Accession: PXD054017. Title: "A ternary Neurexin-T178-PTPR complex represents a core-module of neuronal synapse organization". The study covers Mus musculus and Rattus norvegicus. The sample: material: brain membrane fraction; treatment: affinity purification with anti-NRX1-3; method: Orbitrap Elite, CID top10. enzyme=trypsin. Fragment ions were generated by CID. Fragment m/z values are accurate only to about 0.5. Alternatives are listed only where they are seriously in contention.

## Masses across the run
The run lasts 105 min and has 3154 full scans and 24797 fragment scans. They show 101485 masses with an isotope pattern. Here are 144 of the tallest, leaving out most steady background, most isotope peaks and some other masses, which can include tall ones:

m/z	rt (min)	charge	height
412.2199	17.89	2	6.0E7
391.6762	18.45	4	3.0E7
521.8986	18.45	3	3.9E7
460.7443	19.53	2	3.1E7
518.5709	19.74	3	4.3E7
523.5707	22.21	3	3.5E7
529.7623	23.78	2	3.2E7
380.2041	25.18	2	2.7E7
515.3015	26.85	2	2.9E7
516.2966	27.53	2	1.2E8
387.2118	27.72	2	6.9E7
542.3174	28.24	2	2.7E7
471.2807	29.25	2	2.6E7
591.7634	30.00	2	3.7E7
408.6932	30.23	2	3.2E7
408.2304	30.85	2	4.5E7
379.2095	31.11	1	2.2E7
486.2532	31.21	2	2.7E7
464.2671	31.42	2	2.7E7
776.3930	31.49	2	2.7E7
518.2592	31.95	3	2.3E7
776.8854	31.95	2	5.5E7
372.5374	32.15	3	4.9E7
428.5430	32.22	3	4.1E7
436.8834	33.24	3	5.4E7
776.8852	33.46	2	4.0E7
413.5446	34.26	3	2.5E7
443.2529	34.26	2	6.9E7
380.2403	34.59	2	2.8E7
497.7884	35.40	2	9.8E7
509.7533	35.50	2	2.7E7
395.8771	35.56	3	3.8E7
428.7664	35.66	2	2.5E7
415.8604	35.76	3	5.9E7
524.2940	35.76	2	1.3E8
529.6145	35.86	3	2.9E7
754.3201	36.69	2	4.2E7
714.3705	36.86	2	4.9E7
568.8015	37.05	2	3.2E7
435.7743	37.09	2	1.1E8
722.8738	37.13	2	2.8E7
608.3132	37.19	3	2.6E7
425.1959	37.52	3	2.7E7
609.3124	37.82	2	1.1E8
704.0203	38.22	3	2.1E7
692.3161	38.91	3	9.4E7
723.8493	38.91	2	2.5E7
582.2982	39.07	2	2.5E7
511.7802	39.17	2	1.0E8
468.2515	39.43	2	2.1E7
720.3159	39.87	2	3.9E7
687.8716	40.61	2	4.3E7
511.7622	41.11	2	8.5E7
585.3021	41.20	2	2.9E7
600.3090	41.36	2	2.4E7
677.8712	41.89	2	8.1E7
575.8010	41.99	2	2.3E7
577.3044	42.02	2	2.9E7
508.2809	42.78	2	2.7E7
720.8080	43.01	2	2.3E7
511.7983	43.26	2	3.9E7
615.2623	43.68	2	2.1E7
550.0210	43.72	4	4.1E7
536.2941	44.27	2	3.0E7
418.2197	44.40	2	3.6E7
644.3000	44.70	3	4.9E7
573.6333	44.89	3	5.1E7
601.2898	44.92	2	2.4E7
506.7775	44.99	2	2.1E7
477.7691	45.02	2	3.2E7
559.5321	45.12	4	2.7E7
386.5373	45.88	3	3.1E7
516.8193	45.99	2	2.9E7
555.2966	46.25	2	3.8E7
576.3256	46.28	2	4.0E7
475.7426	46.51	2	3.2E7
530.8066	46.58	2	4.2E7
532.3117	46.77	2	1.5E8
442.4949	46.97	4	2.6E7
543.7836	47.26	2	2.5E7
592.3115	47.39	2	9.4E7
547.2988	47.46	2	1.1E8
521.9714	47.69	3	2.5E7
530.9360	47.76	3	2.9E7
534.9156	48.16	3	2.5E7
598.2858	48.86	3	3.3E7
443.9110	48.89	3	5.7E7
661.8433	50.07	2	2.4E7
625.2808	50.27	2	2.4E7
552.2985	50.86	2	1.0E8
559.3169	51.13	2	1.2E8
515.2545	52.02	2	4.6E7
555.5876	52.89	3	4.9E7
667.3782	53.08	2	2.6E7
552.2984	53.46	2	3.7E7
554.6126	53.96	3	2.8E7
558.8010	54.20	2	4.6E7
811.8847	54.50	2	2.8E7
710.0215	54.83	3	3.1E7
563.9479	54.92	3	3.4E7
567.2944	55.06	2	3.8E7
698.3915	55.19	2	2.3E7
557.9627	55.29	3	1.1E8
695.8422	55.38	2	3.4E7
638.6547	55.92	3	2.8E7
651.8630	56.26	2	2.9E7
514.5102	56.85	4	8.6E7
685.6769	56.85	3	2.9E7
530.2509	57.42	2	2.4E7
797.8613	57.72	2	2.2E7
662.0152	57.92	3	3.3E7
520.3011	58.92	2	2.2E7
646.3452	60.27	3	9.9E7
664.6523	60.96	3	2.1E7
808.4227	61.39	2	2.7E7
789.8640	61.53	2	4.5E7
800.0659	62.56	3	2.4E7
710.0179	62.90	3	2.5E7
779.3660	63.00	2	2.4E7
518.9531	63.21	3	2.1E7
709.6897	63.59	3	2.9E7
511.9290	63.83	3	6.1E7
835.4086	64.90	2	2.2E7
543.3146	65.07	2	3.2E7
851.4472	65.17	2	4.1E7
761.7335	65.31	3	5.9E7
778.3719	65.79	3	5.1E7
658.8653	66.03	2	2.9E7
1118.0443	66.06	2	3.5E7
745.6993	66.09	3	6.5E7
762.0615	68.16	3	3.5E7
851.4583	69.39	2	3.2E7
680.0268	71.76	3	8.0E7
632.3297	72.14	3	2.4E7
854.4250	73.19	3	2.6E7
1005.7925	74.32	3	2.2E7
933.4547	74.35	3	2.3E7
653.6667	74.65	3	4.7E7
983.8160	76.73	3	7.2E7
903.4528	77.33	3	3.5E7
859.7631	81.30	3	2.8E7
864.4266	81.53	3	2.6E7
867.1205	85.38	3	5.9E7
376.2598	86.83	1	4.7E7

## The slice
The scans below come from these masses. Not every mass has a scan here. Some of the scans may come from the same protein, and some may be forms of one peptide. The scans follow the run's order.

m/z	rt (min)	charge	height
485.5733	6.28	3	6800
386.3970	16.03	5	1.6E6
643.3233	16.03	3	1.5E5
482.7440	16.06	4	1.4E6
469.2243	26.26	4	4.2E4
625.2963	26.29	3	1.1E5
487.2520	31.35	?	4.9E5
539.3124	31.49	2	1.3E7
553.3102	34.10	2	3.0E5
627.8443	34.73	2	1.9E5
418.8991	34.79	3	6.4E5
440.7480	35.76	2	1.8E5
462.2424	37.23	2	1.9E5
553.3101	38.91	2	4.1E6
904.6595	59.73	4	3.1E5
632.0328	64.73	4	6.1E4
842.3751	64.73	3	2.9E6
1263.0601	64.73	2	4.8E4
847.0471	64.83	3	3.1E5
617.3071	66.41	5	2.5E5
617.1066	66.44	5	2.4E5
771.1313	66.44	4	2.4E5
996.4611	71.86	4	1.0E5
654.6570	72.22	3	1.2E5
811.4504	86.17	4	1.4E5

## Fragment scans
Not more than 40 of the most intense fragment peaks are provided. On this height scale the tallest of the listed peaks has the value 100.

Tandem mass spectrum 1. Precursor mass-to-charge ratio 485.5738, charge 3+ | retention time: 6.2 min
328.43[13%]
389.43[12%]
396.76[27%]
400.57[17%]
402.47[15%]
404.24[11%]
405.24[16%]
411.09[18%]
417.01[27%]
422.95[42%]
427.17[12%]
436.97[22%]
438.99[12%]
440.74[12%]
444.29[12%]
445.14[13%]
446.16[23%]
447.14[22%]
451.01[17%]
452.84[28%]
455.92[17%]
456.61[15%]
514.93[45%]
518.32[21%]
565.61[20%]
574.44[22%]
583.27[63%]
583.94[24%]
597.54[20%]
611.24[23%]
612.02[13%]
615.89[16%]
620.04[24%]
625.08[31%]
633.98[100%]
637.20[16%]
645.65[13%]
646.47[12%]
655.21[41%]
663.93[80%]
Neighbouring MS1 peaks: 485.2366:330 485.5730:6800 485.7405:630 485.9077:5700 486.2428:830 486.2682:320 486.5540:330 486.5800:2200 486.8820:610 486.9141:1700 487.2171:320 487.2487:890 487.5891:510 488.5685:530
Proposed sequence: STTHHVHHFHSK
Confidence: 99%
Other contenders: none found
From: RCG47633, isoform CRA_c (rCG_47633, A6HZH7, Rattus norvegicus)
Fragment annotation: 518.32 y4; 655.21 y5; 396.76 y6^2+; 446.16 y7^2+; 514.93 y8^2+; 583.27 y9^2+; 633.98 y10^2+; 422.95 y10^3+; 427.17 b4; 611.24 b10^2+

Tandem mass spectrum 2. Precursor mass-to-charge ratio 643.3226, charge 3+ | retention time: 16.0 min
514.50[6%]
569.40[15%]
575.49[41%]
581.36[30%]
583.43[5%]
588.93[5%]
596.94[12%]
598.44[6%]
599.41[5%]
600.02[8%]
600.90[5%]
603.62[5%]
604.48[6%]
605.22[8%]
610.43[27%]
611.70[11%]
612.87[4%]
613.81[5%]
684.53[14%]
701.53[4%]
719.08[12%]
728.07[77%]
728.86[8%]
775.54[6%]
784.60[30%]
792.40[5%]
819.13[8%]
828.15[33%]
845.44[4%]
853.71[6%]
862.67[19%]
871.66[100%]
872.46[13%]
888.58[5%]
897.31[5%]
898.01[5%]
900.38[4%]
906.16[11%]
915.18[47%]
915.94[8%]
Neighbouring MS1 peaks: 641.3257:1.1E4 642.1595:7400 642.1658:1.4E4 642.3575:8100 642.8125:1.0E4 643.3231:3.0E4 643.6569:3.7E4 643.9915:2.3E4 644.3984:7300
Proposed sequence: VSSSLSTTHHVHHFHSK
Confidence: 99%
Other contenders: none found
From: RCG47633, isoform CRA_c (rCG_47633, A6HZH7, Rattus norvegicus)
Fragment annotation: 792.40 y6; 583.43 y9^2+; 684.53 y11^2+; 728.07 y12^2+; 784.60 y13^2+; 828.15 y14^2+; 871.66 y15^2+; 581.36 y15^3+; 915.18 y16^2+; 610.43 y16^3+; 900.38 b9; 719.08 y12-H2O^2+; 862.67 y15-H2O^2+; 906.16 y16-H2O^2+

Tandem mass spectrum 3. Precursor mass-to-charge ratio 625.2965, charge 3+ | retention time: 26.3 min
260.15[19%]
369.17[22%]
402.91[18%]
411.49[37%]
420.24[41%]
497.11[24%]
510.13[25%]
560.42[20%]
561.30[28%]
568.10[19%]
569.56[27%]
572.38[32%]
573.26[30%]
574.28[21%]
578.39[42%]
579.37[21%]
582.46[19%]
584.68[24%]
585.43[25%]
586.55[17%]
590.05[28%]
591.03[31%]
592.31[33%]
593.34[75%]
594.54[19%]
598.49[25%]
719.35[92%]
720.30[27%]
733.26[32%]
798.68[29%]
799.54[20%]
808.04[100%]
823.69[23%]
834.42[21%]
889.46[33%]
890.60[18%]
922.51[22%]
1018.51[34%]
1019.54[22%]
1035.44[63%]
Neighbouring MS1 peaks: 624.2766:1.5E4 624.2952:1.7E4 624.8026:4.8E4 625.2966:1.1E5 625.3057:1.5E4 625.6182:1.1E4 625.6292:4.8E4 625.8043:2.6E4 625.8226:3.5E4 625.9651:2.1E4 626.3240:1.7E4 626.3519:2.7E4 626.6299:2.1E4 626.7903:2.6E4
Proposed sequence: RPDKLNN(deam)GGSDSPC(cam)DLK
Confidence: 85%
Other contenders: none found
From: Rab11 family-interacting protein 2 (Rab11fip2, G3XA57)
Fragment annotation: 260.15 y2; 719.35 y6; 834.42 y7; 1035.44 y10; 369.17 b3; 420.24 b7^2+; 578.39 b11^2+; 808.04 b15^2+; 592.31 b5-H2O; 593.34 b5-NH3; 582.46 a5; 720.30 y6 isotope

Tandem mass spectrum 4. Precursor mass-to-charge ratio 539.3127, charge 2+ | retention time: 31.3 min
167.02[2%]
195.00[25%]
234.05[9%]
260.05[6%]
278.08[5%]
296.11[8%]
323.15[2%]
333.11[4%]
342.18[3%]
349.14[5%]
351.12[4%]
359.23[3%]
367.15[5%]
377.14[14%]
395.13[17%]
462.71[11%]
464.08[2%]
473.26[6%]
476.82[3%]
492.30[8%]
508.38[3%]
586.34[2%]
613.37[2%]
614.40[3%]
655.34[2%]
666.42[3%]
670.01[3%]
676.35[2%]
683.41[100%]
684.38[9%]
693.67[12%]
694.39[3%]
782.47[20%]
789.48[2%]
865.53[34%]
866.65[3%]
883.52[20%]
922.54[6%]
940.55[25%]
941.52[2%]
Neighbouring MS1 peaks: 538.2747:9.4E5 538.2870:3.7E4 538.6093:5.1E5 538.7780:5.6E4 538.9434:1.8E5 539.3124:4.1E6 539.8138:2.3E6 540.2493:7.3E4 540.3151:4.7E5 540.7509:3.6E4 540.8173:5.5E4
Proposed sequence: HGTVPIAINR
Confidence: 99%
Other contenders: none found
From: RCG47633, isoform CRA_c (rCG_47633, A6HZH7, Rattus norvegicus)
Fragment annotation: 473.26 y4; 586.34 y5; 683.41 y6; 342.18 y6^2+; 782.47 y7; 883.52 y8; 940.55 y9; 195.00 b2; 296.11 b3; 395.13 b4; 492.30 b5; 676.35 b7; 789.48 b8; 666.42 y6-NH3; 865.53 y8-H2O; 922.54 y9-H2O; 278.08 b3-H2O; 377.14 b4-H2O; 167.02 a2; 367.15 a4; 684.38 y6 isotope; 866.65 y8-H2O isotope; 941.52 y9 isotope

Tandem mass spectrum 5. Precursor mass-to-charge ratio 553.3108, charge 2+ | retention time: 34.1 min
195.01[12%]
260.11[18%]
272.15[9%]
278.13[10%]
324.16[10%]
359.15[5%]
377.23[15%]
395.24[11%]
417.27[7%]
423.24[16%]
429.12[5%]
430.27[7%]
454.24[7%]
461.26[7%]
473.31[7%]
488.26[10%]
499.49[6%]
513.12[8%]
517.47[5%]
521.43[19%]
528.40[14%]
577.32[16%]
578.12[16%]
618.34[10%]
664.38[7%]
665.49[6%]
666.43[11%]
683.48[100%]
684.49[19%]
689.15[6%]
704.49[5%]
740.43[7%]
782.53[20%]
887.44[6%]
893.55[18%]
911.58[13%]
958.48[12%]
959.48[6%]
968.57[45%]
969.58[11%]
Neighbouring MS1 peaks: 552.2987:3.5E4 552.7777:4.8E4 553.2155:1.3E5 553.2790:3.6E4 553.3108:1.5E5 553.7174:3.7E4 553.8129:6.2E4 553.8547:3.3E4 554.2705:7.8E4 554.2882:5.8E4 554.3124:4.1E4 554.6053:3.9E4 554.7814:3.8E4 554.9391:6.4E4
Against scan 4, this peptide measures about 28.00 Da heavier. The peaks in common include that scan's b2, y4, y6 and y7. Moved by the same mass: that scan's b3 to 324.16, b4 to 423.24, b7 to 704.49, y8 to 911.58, y9 to 968.57.
Proposed sequence: HGT(fo)VPIAINR
Confidence: 90%
Other contenders: none found
From: RCG47633, isoform CRA_c (rCG_47633, A6HZH7, Rattus norvegicus)
Fragment annotation: 473.31 y4; 683.48 y6; 782.53 y7; 911.58 y8; 968.57 y9; 195.01 b2; 324.16 b3; 423.24 b4; 704.49 b7; 272.15 y2-NH3; 666.43 y6-NH3; 893.55 y8-H2O; 395.24 a4; 684.49 y6 isotope; 969.58 y9 isotope

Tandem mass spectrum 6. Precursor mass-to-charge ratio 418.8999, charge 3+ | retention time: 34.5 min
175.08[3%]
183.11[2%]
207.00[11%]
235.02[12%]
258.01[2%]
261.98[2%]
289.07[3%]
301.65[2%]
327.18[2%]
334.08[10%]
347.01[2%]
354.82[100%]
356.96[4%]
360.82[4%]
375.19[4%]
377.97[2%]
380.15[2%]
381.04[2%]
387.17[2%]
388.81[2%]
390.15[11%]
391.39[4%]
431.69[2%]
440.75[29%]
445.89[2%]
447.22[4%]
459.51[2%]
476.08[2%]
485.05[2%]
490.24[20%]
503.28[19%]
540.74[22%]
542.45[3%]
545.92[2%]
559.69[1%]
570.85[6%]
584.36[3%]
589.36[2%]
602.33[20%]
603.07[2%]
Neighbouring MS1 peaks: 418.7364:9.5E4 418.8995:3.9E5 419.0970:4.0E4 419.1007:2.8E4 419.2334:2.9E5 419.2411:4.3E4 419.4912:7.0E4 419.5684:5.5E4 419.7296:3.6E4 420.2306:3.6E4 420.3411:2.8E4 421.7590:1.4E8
Proposed sequence: SSTVGPTHLLSR
Confidence: 98%
Other contenders: none found
From: Rab11 family-interacting protein 2 (Rab11fip2, G3XA57)
Fragment annotation: 490.24 y9^2+; 584.36 y11^2+; 390.15 y11^3+; 354.82 y6-H2O^2+ or y10-H2O^3+; 440.75 y8^2+ or b9^2+; 540.74 b11^2+ or y10^2+

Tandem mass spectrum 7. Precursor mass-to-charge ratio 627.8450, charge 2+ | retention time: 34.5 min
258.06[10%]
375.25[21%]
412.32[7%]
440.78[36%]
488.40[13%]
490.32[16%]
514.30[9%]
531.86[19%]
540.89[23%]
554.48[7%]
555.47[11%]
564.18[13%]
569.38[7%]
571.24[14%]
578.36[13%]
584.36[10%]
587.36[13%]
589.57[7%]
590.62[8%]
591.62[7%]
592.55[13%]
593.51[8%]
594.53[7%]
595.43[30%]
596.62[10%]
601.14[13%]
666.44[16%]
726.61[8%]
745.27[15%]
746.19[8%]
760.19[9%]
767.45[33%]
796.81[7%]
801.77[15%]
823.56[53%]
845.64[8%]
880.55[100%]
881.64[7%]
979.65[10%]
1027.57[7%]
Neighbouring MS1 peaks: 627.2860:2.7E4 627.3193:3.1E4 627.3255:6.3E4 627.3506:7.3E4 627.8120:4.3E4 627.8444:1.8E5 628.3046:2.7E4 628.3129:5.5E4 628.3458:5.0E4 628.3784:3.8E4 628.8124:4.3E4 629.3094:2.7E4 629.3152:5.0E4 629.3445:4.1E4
Proposed sequence: SSTVGPTHLLSR
Confidence: 99%
Other contenders: none found
From: Rab11 family-interacting protein 2 (Rab11fip2, G3XA57)
Fragment annotation: 488.40 y4; 726.61 y6; 823.56 y7; 412.32 y7^2+; 880.55 y8; 979.65 y9; 490.32 y9^2+; 584.36 y11^2+; 767.45 b8; 375.25 b4 or y3; 440.78 y8^2+ or b9^2+; 531.86 y10-H2O^2+ or b11-H2O^2+; 540.89 y10^2+ or b11^2+; 881.64 y8 isotope

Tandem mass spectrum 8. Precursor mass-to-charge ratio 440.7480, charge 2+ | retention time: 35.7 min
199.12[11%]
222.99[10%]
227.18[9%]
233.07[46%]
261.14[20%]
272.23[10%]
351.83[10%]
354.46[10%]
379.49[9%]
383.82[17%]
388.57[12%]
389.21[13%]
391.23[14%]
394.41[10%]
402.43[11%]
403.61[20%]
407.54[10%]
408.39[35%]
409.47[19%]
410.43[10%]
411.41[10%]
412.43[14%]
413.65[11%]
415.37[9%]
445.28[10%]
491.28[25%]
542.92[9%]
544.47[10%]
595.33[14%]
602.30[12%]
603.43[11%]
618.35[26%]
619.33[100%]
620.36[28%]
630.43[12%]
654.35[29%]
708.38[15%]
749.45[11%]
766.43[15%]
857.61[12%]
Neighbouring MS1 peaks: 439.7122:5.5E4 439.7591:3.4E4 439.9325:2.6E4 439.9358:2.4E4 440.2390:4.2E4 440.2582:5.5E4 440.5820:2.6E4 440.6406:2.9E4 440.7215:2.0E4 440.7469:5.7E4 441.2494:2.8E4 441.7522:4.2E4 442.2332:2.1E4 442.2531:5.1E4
Proposed sequence: LLSTGFSR
Confidence: 50%
Other contenders: none found
From: Coronin-6 (Coro6, Q920M5), if the peptide is right
Fragment annotation: 654.35 y6; 227.18 b2; 415.37 b4; 619.33 b6; 391.23 y3-H2O; 749.45 y7-H2O; 199.12 a2; 620.36 b6 isotope

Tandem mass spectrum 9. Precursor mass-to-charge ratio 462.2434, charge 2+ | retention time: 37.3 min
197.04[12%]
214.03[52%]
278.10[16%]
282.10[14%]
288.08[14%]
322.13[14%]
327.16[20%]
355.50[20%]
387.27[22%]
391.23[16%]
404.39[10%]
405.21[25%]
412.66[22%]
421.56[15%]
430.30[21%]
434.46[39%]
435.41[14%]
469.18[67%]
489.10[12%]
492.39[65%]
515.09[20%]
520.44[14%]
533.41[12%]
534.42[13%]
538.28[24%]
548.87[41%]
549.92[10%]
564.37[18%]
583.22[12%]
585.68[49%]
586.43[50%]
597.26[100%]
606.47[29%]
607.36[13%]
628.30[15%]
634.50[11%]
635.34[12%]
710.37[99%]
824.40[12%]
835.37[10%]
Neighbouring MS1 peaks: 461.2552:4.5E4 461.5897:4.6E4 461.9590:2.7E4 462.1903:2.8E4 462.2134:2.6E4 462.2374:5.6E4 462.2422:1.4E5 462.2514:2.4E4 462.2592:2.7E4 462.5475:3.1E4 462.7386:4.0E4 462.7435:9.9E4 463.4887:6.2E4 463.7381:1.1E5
Proposed sequence: VNIQFM(ox)R
Confidence: 99%
Other contenders: none found
From: Rab11 family-interacting protein 2 (Rab11fip2, G3XA57)
Fragment annotation: 322.13 y2; 469.18 y3; 597.26 y4; 710.37 y5; 824.40 y6; 412.66 y6^2+; 214.03 b2; 327.16 b3; 197.04 b2-NH3

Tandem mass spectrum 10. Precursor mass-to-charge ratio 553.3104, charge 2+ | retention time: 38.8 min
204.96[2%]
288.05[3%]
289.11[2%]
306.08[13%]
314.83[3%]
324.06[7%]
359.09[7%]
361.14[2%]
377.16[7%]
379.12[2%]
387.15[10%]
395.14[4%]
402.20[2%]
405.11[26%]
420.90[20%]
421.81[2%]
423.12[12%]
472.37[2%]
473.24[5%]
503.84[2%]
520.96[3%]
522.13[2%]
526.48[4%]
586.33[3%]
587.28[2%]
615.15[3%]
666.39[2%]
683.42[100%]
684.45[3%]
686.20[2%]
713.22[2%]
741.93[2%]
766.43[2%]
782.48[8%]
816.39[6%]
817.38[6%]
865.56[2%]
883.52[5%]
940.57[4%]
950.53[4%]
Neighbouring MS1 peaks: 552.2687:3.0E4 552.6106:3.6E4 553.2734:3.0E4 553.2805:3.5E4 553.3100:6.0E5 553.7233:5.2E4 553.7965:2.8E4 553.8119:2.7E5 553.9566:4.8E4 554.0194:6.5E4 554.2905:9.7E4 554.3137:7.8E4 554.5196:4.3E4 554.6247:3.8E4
The same precursor as scan 5, but 5 min later. A modification may sit on another residue here, which would move the fragments between the two sites. Recurring here: scan 5's b3, b4, y4, y6 and y7.
Proposed sequence: (fo)-HGTVPIAINR
Confidence: 90%
Other contenders: none found
From: RCG47633, isoform CRA_c (rCG_47633, A6HZH7, Rattus norvegicus)
Fragment annotation: 289.11 y2; 402.20 y3; 473.24 y4; 586.33 y5; 683.42 y6; 782.48 y7; 883.52 y8; 940.57 y9; 324.06 b3; 423.12 b4; 817.38 b8; 666.39 y6-NH3; 865.56 y8-H2O; 204.96 b2-H2O; 306.08 b3-H2O; 405.11 b4-H2O; 395.14 a4; 684.45 y6 isotope

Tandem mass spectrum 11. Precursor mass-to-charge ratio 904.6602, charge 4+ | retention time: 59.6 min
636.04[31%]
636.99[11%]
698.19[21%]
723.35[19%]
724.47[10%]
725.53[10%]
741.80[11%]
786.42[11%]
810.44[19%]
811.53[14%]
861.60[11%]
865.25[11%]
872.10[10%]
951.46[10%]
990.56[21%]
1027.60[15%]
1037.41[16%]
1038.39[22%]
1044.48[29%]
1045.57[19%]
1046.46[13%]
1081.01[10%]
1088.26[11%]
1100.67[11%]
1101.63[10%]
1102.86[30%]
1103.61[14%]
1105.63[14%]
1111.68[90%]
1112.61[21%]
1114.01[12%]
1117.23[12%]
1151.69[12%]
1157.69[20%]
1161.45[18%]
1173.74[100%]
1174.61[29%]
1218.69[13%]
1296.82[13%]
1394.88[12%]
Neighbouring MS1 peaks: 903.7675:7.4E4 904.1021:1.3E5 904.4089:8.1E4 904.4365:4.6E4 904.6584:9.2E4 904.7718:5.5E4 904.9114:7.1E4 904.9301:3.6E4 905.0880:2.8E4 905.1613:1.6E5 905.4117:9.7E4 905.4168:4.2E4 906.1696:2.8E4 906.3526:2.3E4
Proposed sequence: KSDGVFSDTSSAIVPSTHMPDANPEFSSGEMQMK with an M+1 precursor
Confidence: 55%
Other contenders: none found
From: Rab11 family-interacting protein 2 (Rab11fip2, G3XA57), if the peptide is right
Fragment annotation: 723.35 y6; 810.44 y7; 1044.48 y9; 636.04 y11^2+; 698.19 b14^2+; 724.47 y6 isotope; 1045.57 y9 isotope

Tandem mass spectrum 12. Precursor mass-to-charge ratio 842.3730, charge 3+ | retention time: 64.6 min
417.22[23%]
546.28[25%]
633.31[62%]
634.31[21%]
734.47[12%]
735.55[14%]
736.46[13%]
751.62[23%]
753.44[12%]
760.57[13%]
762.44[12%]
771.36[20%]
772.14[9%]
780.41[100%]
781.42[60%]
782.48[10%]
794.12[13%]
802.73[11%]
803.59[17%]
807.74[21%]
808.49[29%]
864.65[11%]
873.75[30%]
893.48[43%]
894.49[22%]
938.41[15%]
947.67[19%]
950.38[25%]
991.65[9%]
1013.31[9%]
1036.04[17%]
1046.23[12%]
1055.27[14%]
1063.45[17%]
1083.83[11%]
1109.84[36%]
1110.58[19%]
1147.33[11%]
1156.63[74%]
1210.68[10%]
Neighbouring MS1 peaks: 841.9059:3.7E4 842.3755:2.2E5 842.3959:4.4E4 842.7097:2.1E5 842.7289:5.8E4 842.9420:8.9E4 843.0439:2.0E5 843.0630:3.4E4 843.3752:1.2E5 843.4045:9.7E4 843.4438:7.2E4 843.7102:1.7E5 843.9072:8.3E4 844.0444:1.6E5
Proposed sequence: FC(cam)SEEEHPMEVGSLLFSEGGAGR
Confidence: 99%
Other contenders: none found
From: RCG47633, isoform CRA_c (rCG_47633, A6HZH7, Rattus norvegicus)
Fragment annotation: 417.22 y5; 546.28 y6; 633.31 y7; 780.41 y8; 893.48 y9; 1109.84 y21^2+; 760.57 b13^2+; 1055.27 b18^2+; 1147.33 b9 or b21^2+; 634.31 y7 isotope; 781.42 y8 isotope; 894.49 y9 isotope

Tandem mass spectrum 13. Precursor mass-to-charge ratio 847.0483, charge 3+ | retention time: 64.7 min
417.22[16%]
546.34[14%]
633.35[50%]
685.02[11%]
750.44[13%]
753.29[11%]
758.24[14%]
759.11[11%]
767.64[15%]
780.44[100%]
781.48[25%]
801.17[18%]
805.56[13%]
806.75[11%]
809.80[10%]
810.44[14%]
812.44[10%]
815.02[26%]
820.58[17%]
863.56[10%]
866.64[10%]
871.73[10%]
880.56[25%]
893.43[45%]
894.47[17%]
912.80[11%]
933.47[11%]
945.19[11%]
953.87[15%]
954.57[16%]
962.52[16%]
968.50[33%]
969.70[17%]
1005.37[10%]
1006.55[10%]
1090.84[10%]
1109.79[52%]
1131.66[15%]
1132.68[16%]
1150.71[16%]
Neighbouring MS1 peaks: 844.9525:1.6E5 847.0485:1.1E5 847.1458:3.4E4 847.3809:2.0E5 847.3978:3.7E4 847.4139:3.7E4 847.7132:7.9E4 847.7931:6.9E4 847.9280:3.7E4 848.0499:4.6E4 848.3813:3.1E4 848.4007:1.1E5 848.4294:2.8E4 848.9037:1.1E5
Proposed sequence: FC(pam)SEEEHPMEVGSLLFSEGGAGR
Confidence: 40%
Other contenders: none found
From: RCG47633, isoform CRA_c (rCG_47633, A6HZH7, Rattus norvegicus), if the peptide is right
Fragment annotation: 417.22 y5; 546.34 y6; 633.35 y7; 780.44 y8; 893.43 y9; 1006.55 y10; 1150.71 y12; 1109.79 y21^2+; 933.47 b7; 767.64 b13^2+; 880.56 b15^2+; 953.87 b16^2+; 1090.84 b19^2+; 815.02 b14-H2O^2+; 945.19 b16-H2O^2+; 781.48 y8 isotope; 894.47 y9 isotope

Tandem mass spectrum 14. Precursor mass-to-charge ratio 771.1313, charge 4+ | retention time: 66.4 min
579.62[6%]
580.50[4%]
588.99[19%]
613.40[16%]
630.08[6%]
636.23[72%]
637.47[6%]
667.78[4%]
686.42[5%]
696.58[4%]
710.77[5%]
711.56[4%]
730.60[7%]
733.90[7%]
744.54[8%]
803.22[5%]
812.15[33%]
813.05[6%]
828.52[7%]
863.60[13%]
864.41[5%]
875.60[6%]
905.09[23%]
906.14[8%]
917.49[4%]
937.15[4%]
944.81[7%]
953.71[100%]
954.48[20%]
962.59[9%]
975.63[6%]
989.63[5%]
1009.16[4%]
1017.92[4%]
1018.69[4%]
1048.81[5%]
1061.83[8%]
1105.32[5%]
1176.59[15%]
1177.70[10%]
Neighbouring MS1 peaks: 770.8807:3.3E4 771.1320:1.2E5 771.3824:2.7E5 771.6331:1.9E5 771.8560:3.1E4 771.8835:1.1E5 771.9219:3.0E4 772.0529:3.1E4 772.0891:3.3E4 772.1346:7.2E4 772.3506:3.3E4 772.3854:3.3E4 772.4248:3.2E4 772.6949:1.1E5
Proposed sequence: KKNPFEESSEPWDSSMNLFSKPIEVR
Confidence: 99%
Other contenders: none found
From: Rab11 family-interacting protein 2 (Rab11fip2, G3XA57)
Fragment annotation: 613.40 y5; 828.52 y7; 975.63 y8; 812.15 y14^2+; 905.09 y15^2+; 953.71 y16^2+; 636.23 y16^3+; 744.54 b6; 1176.59 b10; 588.99 b10^2+; 1177.70 b10 isotope

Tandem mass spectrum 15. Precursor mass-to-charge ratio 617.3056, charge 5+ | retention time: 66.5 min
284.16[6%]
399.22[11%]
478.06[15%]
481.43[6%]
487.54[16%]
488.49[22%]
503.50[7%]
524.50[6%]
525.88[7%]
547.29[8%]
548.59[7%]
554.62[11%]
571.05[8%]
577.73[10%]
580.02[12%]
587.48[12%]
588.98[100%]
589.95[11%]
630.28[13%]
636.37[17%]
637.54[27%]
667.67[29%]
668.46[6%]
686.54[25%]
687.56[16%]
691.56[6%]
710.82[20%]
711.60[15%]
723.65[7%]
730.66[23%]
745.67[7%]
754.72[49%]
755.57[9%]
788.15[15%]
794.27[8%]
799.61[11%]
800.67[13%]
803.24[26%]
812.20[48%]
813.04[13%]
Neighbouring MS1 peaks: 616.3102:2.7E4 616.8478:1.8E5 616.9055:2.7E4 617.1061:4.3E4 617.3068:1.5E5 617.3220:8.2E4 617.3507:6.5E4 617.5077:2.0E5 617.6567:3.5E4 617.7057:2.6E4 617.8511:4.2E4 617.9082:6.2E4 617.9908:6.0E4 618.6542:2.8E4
Proposed sequence: KKN(deam)PFEESSEPWDSSMNLFSKPIEVR
Confidence: 25%
Other contenders: KKNPFEESSEPWDSSMNLFSKPIEVR with an M+1 precursor [25%]; KKNPFEESSEPWDSSMN(deam)LFSKPIEVR [15%]
From: Rab11 family-interacting protein 2 (Rab11fip2, G3XA57), if the peptide is right
Fragment annotation (first sequence): 488.49 y8^2+; 667.67 y11^2+; 754.72 y13^2+; 503.50 y13^3+; 812.20 y14^2+; 481.43 b8^2+; 588.98 b10^2+

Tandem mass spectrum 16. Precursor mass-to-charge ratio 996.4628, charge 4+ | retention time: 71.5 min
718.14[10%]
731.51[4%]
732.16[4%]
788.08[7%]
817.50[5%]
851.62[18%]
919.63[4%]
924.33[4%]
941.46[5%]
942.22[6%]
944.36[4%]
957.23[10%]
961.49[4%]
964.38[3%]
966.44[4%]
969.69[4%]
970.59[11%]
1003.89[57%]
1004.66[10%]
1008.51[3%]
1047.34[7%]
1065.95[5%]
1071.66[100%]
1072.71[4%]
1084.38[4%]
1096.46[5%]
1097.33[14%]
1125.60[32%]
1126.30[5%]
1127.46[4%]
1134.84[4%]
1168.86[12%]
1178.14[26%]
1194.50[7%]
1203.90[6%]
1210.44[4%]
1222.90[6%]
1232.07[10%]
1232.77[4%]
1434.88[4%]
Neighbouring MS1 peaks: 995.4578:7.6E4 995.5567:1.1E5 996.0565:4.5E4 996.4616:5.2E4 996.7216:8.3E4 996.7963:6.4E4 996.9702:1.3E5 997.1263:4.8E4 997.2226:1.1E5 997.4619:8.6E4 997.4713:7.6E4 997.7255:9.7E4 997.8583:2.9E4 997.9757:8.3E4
Proposed sequence: unknown

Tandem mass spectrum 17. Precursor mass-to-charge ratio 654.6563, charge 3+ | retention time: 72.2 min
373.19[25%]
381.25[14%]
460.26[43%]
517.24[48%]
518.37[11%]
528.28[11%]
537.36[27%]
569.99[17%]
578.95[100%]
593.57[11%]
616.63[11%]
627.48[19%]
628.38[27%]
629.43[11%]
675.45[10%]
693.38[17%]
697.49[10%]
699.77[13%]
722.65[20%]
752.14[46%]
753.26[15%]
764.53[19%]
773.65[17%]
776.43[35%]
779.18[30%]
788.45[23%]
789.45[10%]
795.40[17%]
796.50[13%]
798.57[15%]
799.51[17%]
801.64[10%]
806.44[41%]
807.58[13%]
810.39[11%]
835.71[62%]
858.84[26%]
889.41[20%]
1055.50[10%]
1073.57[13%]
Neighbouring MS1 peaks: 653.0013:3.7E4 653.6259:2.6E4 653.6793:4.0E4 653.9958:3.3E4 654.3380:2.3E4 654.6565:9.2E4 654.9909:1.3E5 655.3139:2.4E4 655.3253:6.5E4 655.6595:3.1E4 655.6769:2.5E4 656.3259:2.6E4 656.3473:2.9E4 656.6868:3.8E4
Proposed sequence: EEASFELPGLLMQGSPEK
Confidence: 99%
Other contenders: none found
From: Rab11 family-interacting protein 2 (Rab11fip2, G3XA57)
Fragment annotation: 373.19 y3; 460.26 y4; 517.24 y5; 776.43 y7; 889.41 y8; 578.95 y11^2+; 699.77 y13^2+; 773.65 y14^2+; 693.38 b6; 806.44 b7; 1073.57 b10; 537.36 b10^2+; 752.14 b14^2+; 795.40 b15^2+; 569.99 y11-H2O^2+; 764.53 y14-H2O^2+; 788.45 b7-H2O; 1055.50 b10-H2O; 528.28 b10-H2O^2+; 518.37 y5 isotope; 789.45 b7-H2O isotope; 807.58 b7 isotope

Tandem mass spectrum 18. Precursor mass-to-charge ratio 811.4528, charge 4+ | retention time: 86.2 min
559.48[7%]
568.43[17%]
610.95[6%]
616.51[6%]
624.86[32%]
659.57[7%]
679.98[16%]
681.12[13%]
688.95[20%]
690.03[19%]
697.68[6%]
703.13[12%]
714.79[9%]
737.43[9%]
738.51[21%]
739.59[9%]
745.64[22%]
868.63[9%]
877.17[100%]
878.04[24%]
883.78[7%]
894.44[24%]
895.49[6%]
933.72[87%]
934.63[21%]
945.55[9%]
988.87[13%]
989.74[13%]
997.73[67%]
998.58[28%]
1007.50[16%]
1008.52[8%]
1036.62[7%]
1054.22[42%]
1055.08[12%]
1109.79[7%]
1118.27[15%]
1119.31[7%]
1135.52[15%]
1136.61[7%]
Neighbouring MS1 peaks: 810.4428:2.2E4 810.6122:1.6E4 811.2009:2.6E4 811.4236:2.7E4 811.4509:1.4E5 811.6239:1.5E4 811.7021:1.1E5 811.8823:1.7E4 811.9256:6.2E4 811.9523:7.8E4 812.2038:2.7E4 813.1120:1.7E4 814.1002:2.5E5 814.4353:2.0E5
Proposed sequence: TASHPITGEIQLQINYDLGNLIIHILQAR with an M+1 precursor
Confidence: 90%
Other contenders: none found
From: Protein piccolo (Pclo, Q9QYX7)
Fragment annotation: 737.43 y6; 738.51 y13^2+; 877.17 y15^2+; 933.72 y16^2+; 997.73 y17^2+; 1054.22 y18^2+; 1118.27 y19^2+; 894.44 b9; 1007.50 b10; 1135.52 b11; 568.43 b11^2+; 624.86 b12^2+; 688.95 b13^2+; 745.64 b14^2+; 945.55 y8-H2O; 895.49 b9 isotope; 1008.52 b10 isotope; 1136.61 b11 isotope

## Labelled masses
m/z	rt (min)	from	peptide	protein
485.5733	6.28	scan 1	STTHHVHHFHSK	RCG47633, isoform CRA_c (A6HZH7)
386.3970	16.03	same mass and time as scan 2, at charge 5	VSSSLSTTHHVHHFHSK	RCG47633, isoform CRA_c (A6HZH7)
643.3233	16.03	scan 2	VSSSLSTTHHVHHFHSK	RCG47633, isoform CRA_c (A6HZH7)
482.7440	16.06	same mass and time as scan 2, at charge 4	VSSSLSTTHHVHHFHSK	RCG47633, isoform CRA_c (A6HZH7)
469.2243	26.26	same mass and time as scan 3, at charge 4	RPDKLNN(deam)GGSDSPC(cam)DLK	Rab11fip2
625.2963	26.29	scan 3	RPDKLNN(deam)GGSDSPC(cam)DLK	Rab11fip2
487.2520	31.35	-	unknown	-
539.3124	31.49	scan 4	HGTVPIAINR	RCG47633, isoform CRA_c (A6HZH7)
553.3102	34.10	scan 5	HGT(fo)VPIAINR	RCG47633, isoform CRA_c (A6HZH7)
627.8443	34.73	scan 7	SSTVGPTHLLSR	Rab11fip2
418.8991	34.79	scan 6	SSTVGPTHLLSR	Rab11fip2
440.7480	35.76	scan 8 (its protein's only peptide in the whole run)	LLSTGFSR (uncertain)	Coro6, if the peptide is right (rests on one peptide)
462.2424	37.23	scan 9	VNIQFM(ox)R	Rab11fip2
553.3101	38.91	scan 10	(fo)-HGTVPIAINR	RCG47633, isoform CRA_c (A6HZH7)
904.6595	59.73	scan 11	KSDGVFSDTSSAIVPSTHMPDANPEFSSGEMQMK with an M+1 precursor (uncertain)	Rab11fip2, if the peptide is right
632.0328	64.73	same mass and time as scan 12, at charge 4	FC(cam)SEEEHPMEVGSLLFSEGGAGR	RCG47633, isoform CRA_c (A6HZH7)
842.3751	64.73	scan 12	FC(cam)SEEEHPMEVGSLLFSEGGAGR	RCG47633, isoform CRA_c (A6HZH7)
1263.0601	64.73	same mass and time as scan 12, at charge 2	FC(cam)SEEEHPMEVGSLLFSEGGAGR	RCG47633, isoform CRA_c (A6HZH7)
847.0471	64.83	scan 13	FC(pam)SEEEHPMEVGSLLFSEGGAGR (only a guess)	RCG47633, isoform CRA_c (A6HZH7), if the peptide is right
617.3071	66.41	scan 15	KKN(deam)PFEESSEPWDSSMNLFSKPIEVR (only a guess)	Rab11fip2, if the peptide is right
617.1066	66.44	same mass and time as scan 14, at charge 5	KKNPFEESSEPWDSSMNLFSKPIEVR	Rab11fip2
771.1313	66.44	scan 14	KKNPFEESSEPWDSSMNLFSKPIEVR	Rab11fip2
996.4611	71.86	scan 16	unknown	-
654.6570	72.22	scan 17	EEASFELPGLLMQGSPEK	Rab11fip2
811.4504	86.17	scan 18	TASHPITGEIQLQINYDLGNLIIHILQAR with an M+1 precursor	Pclo

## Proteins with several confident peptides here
- Scans 1, 2, 4, 5, 10 and 12: 4 peptides of RCG47633, isoform CRA_c (rCG_47633, A6HZH7, Rattus norvegicus). These scans cover residues 240-262 and 1099-1125 of its 1437 residues. Scan 13 may belong here too.
- Scans 3, 6, 7, 9, 14 and 17: 5 peptides of Rab11 family-interacting protein 2 (Rab11fip2, G3XA57). These scans cover residues 62-79, 138-144, 243-254, 321-346 and 371-387 of its 512 residues. Scans 11 and 15 may belong here too.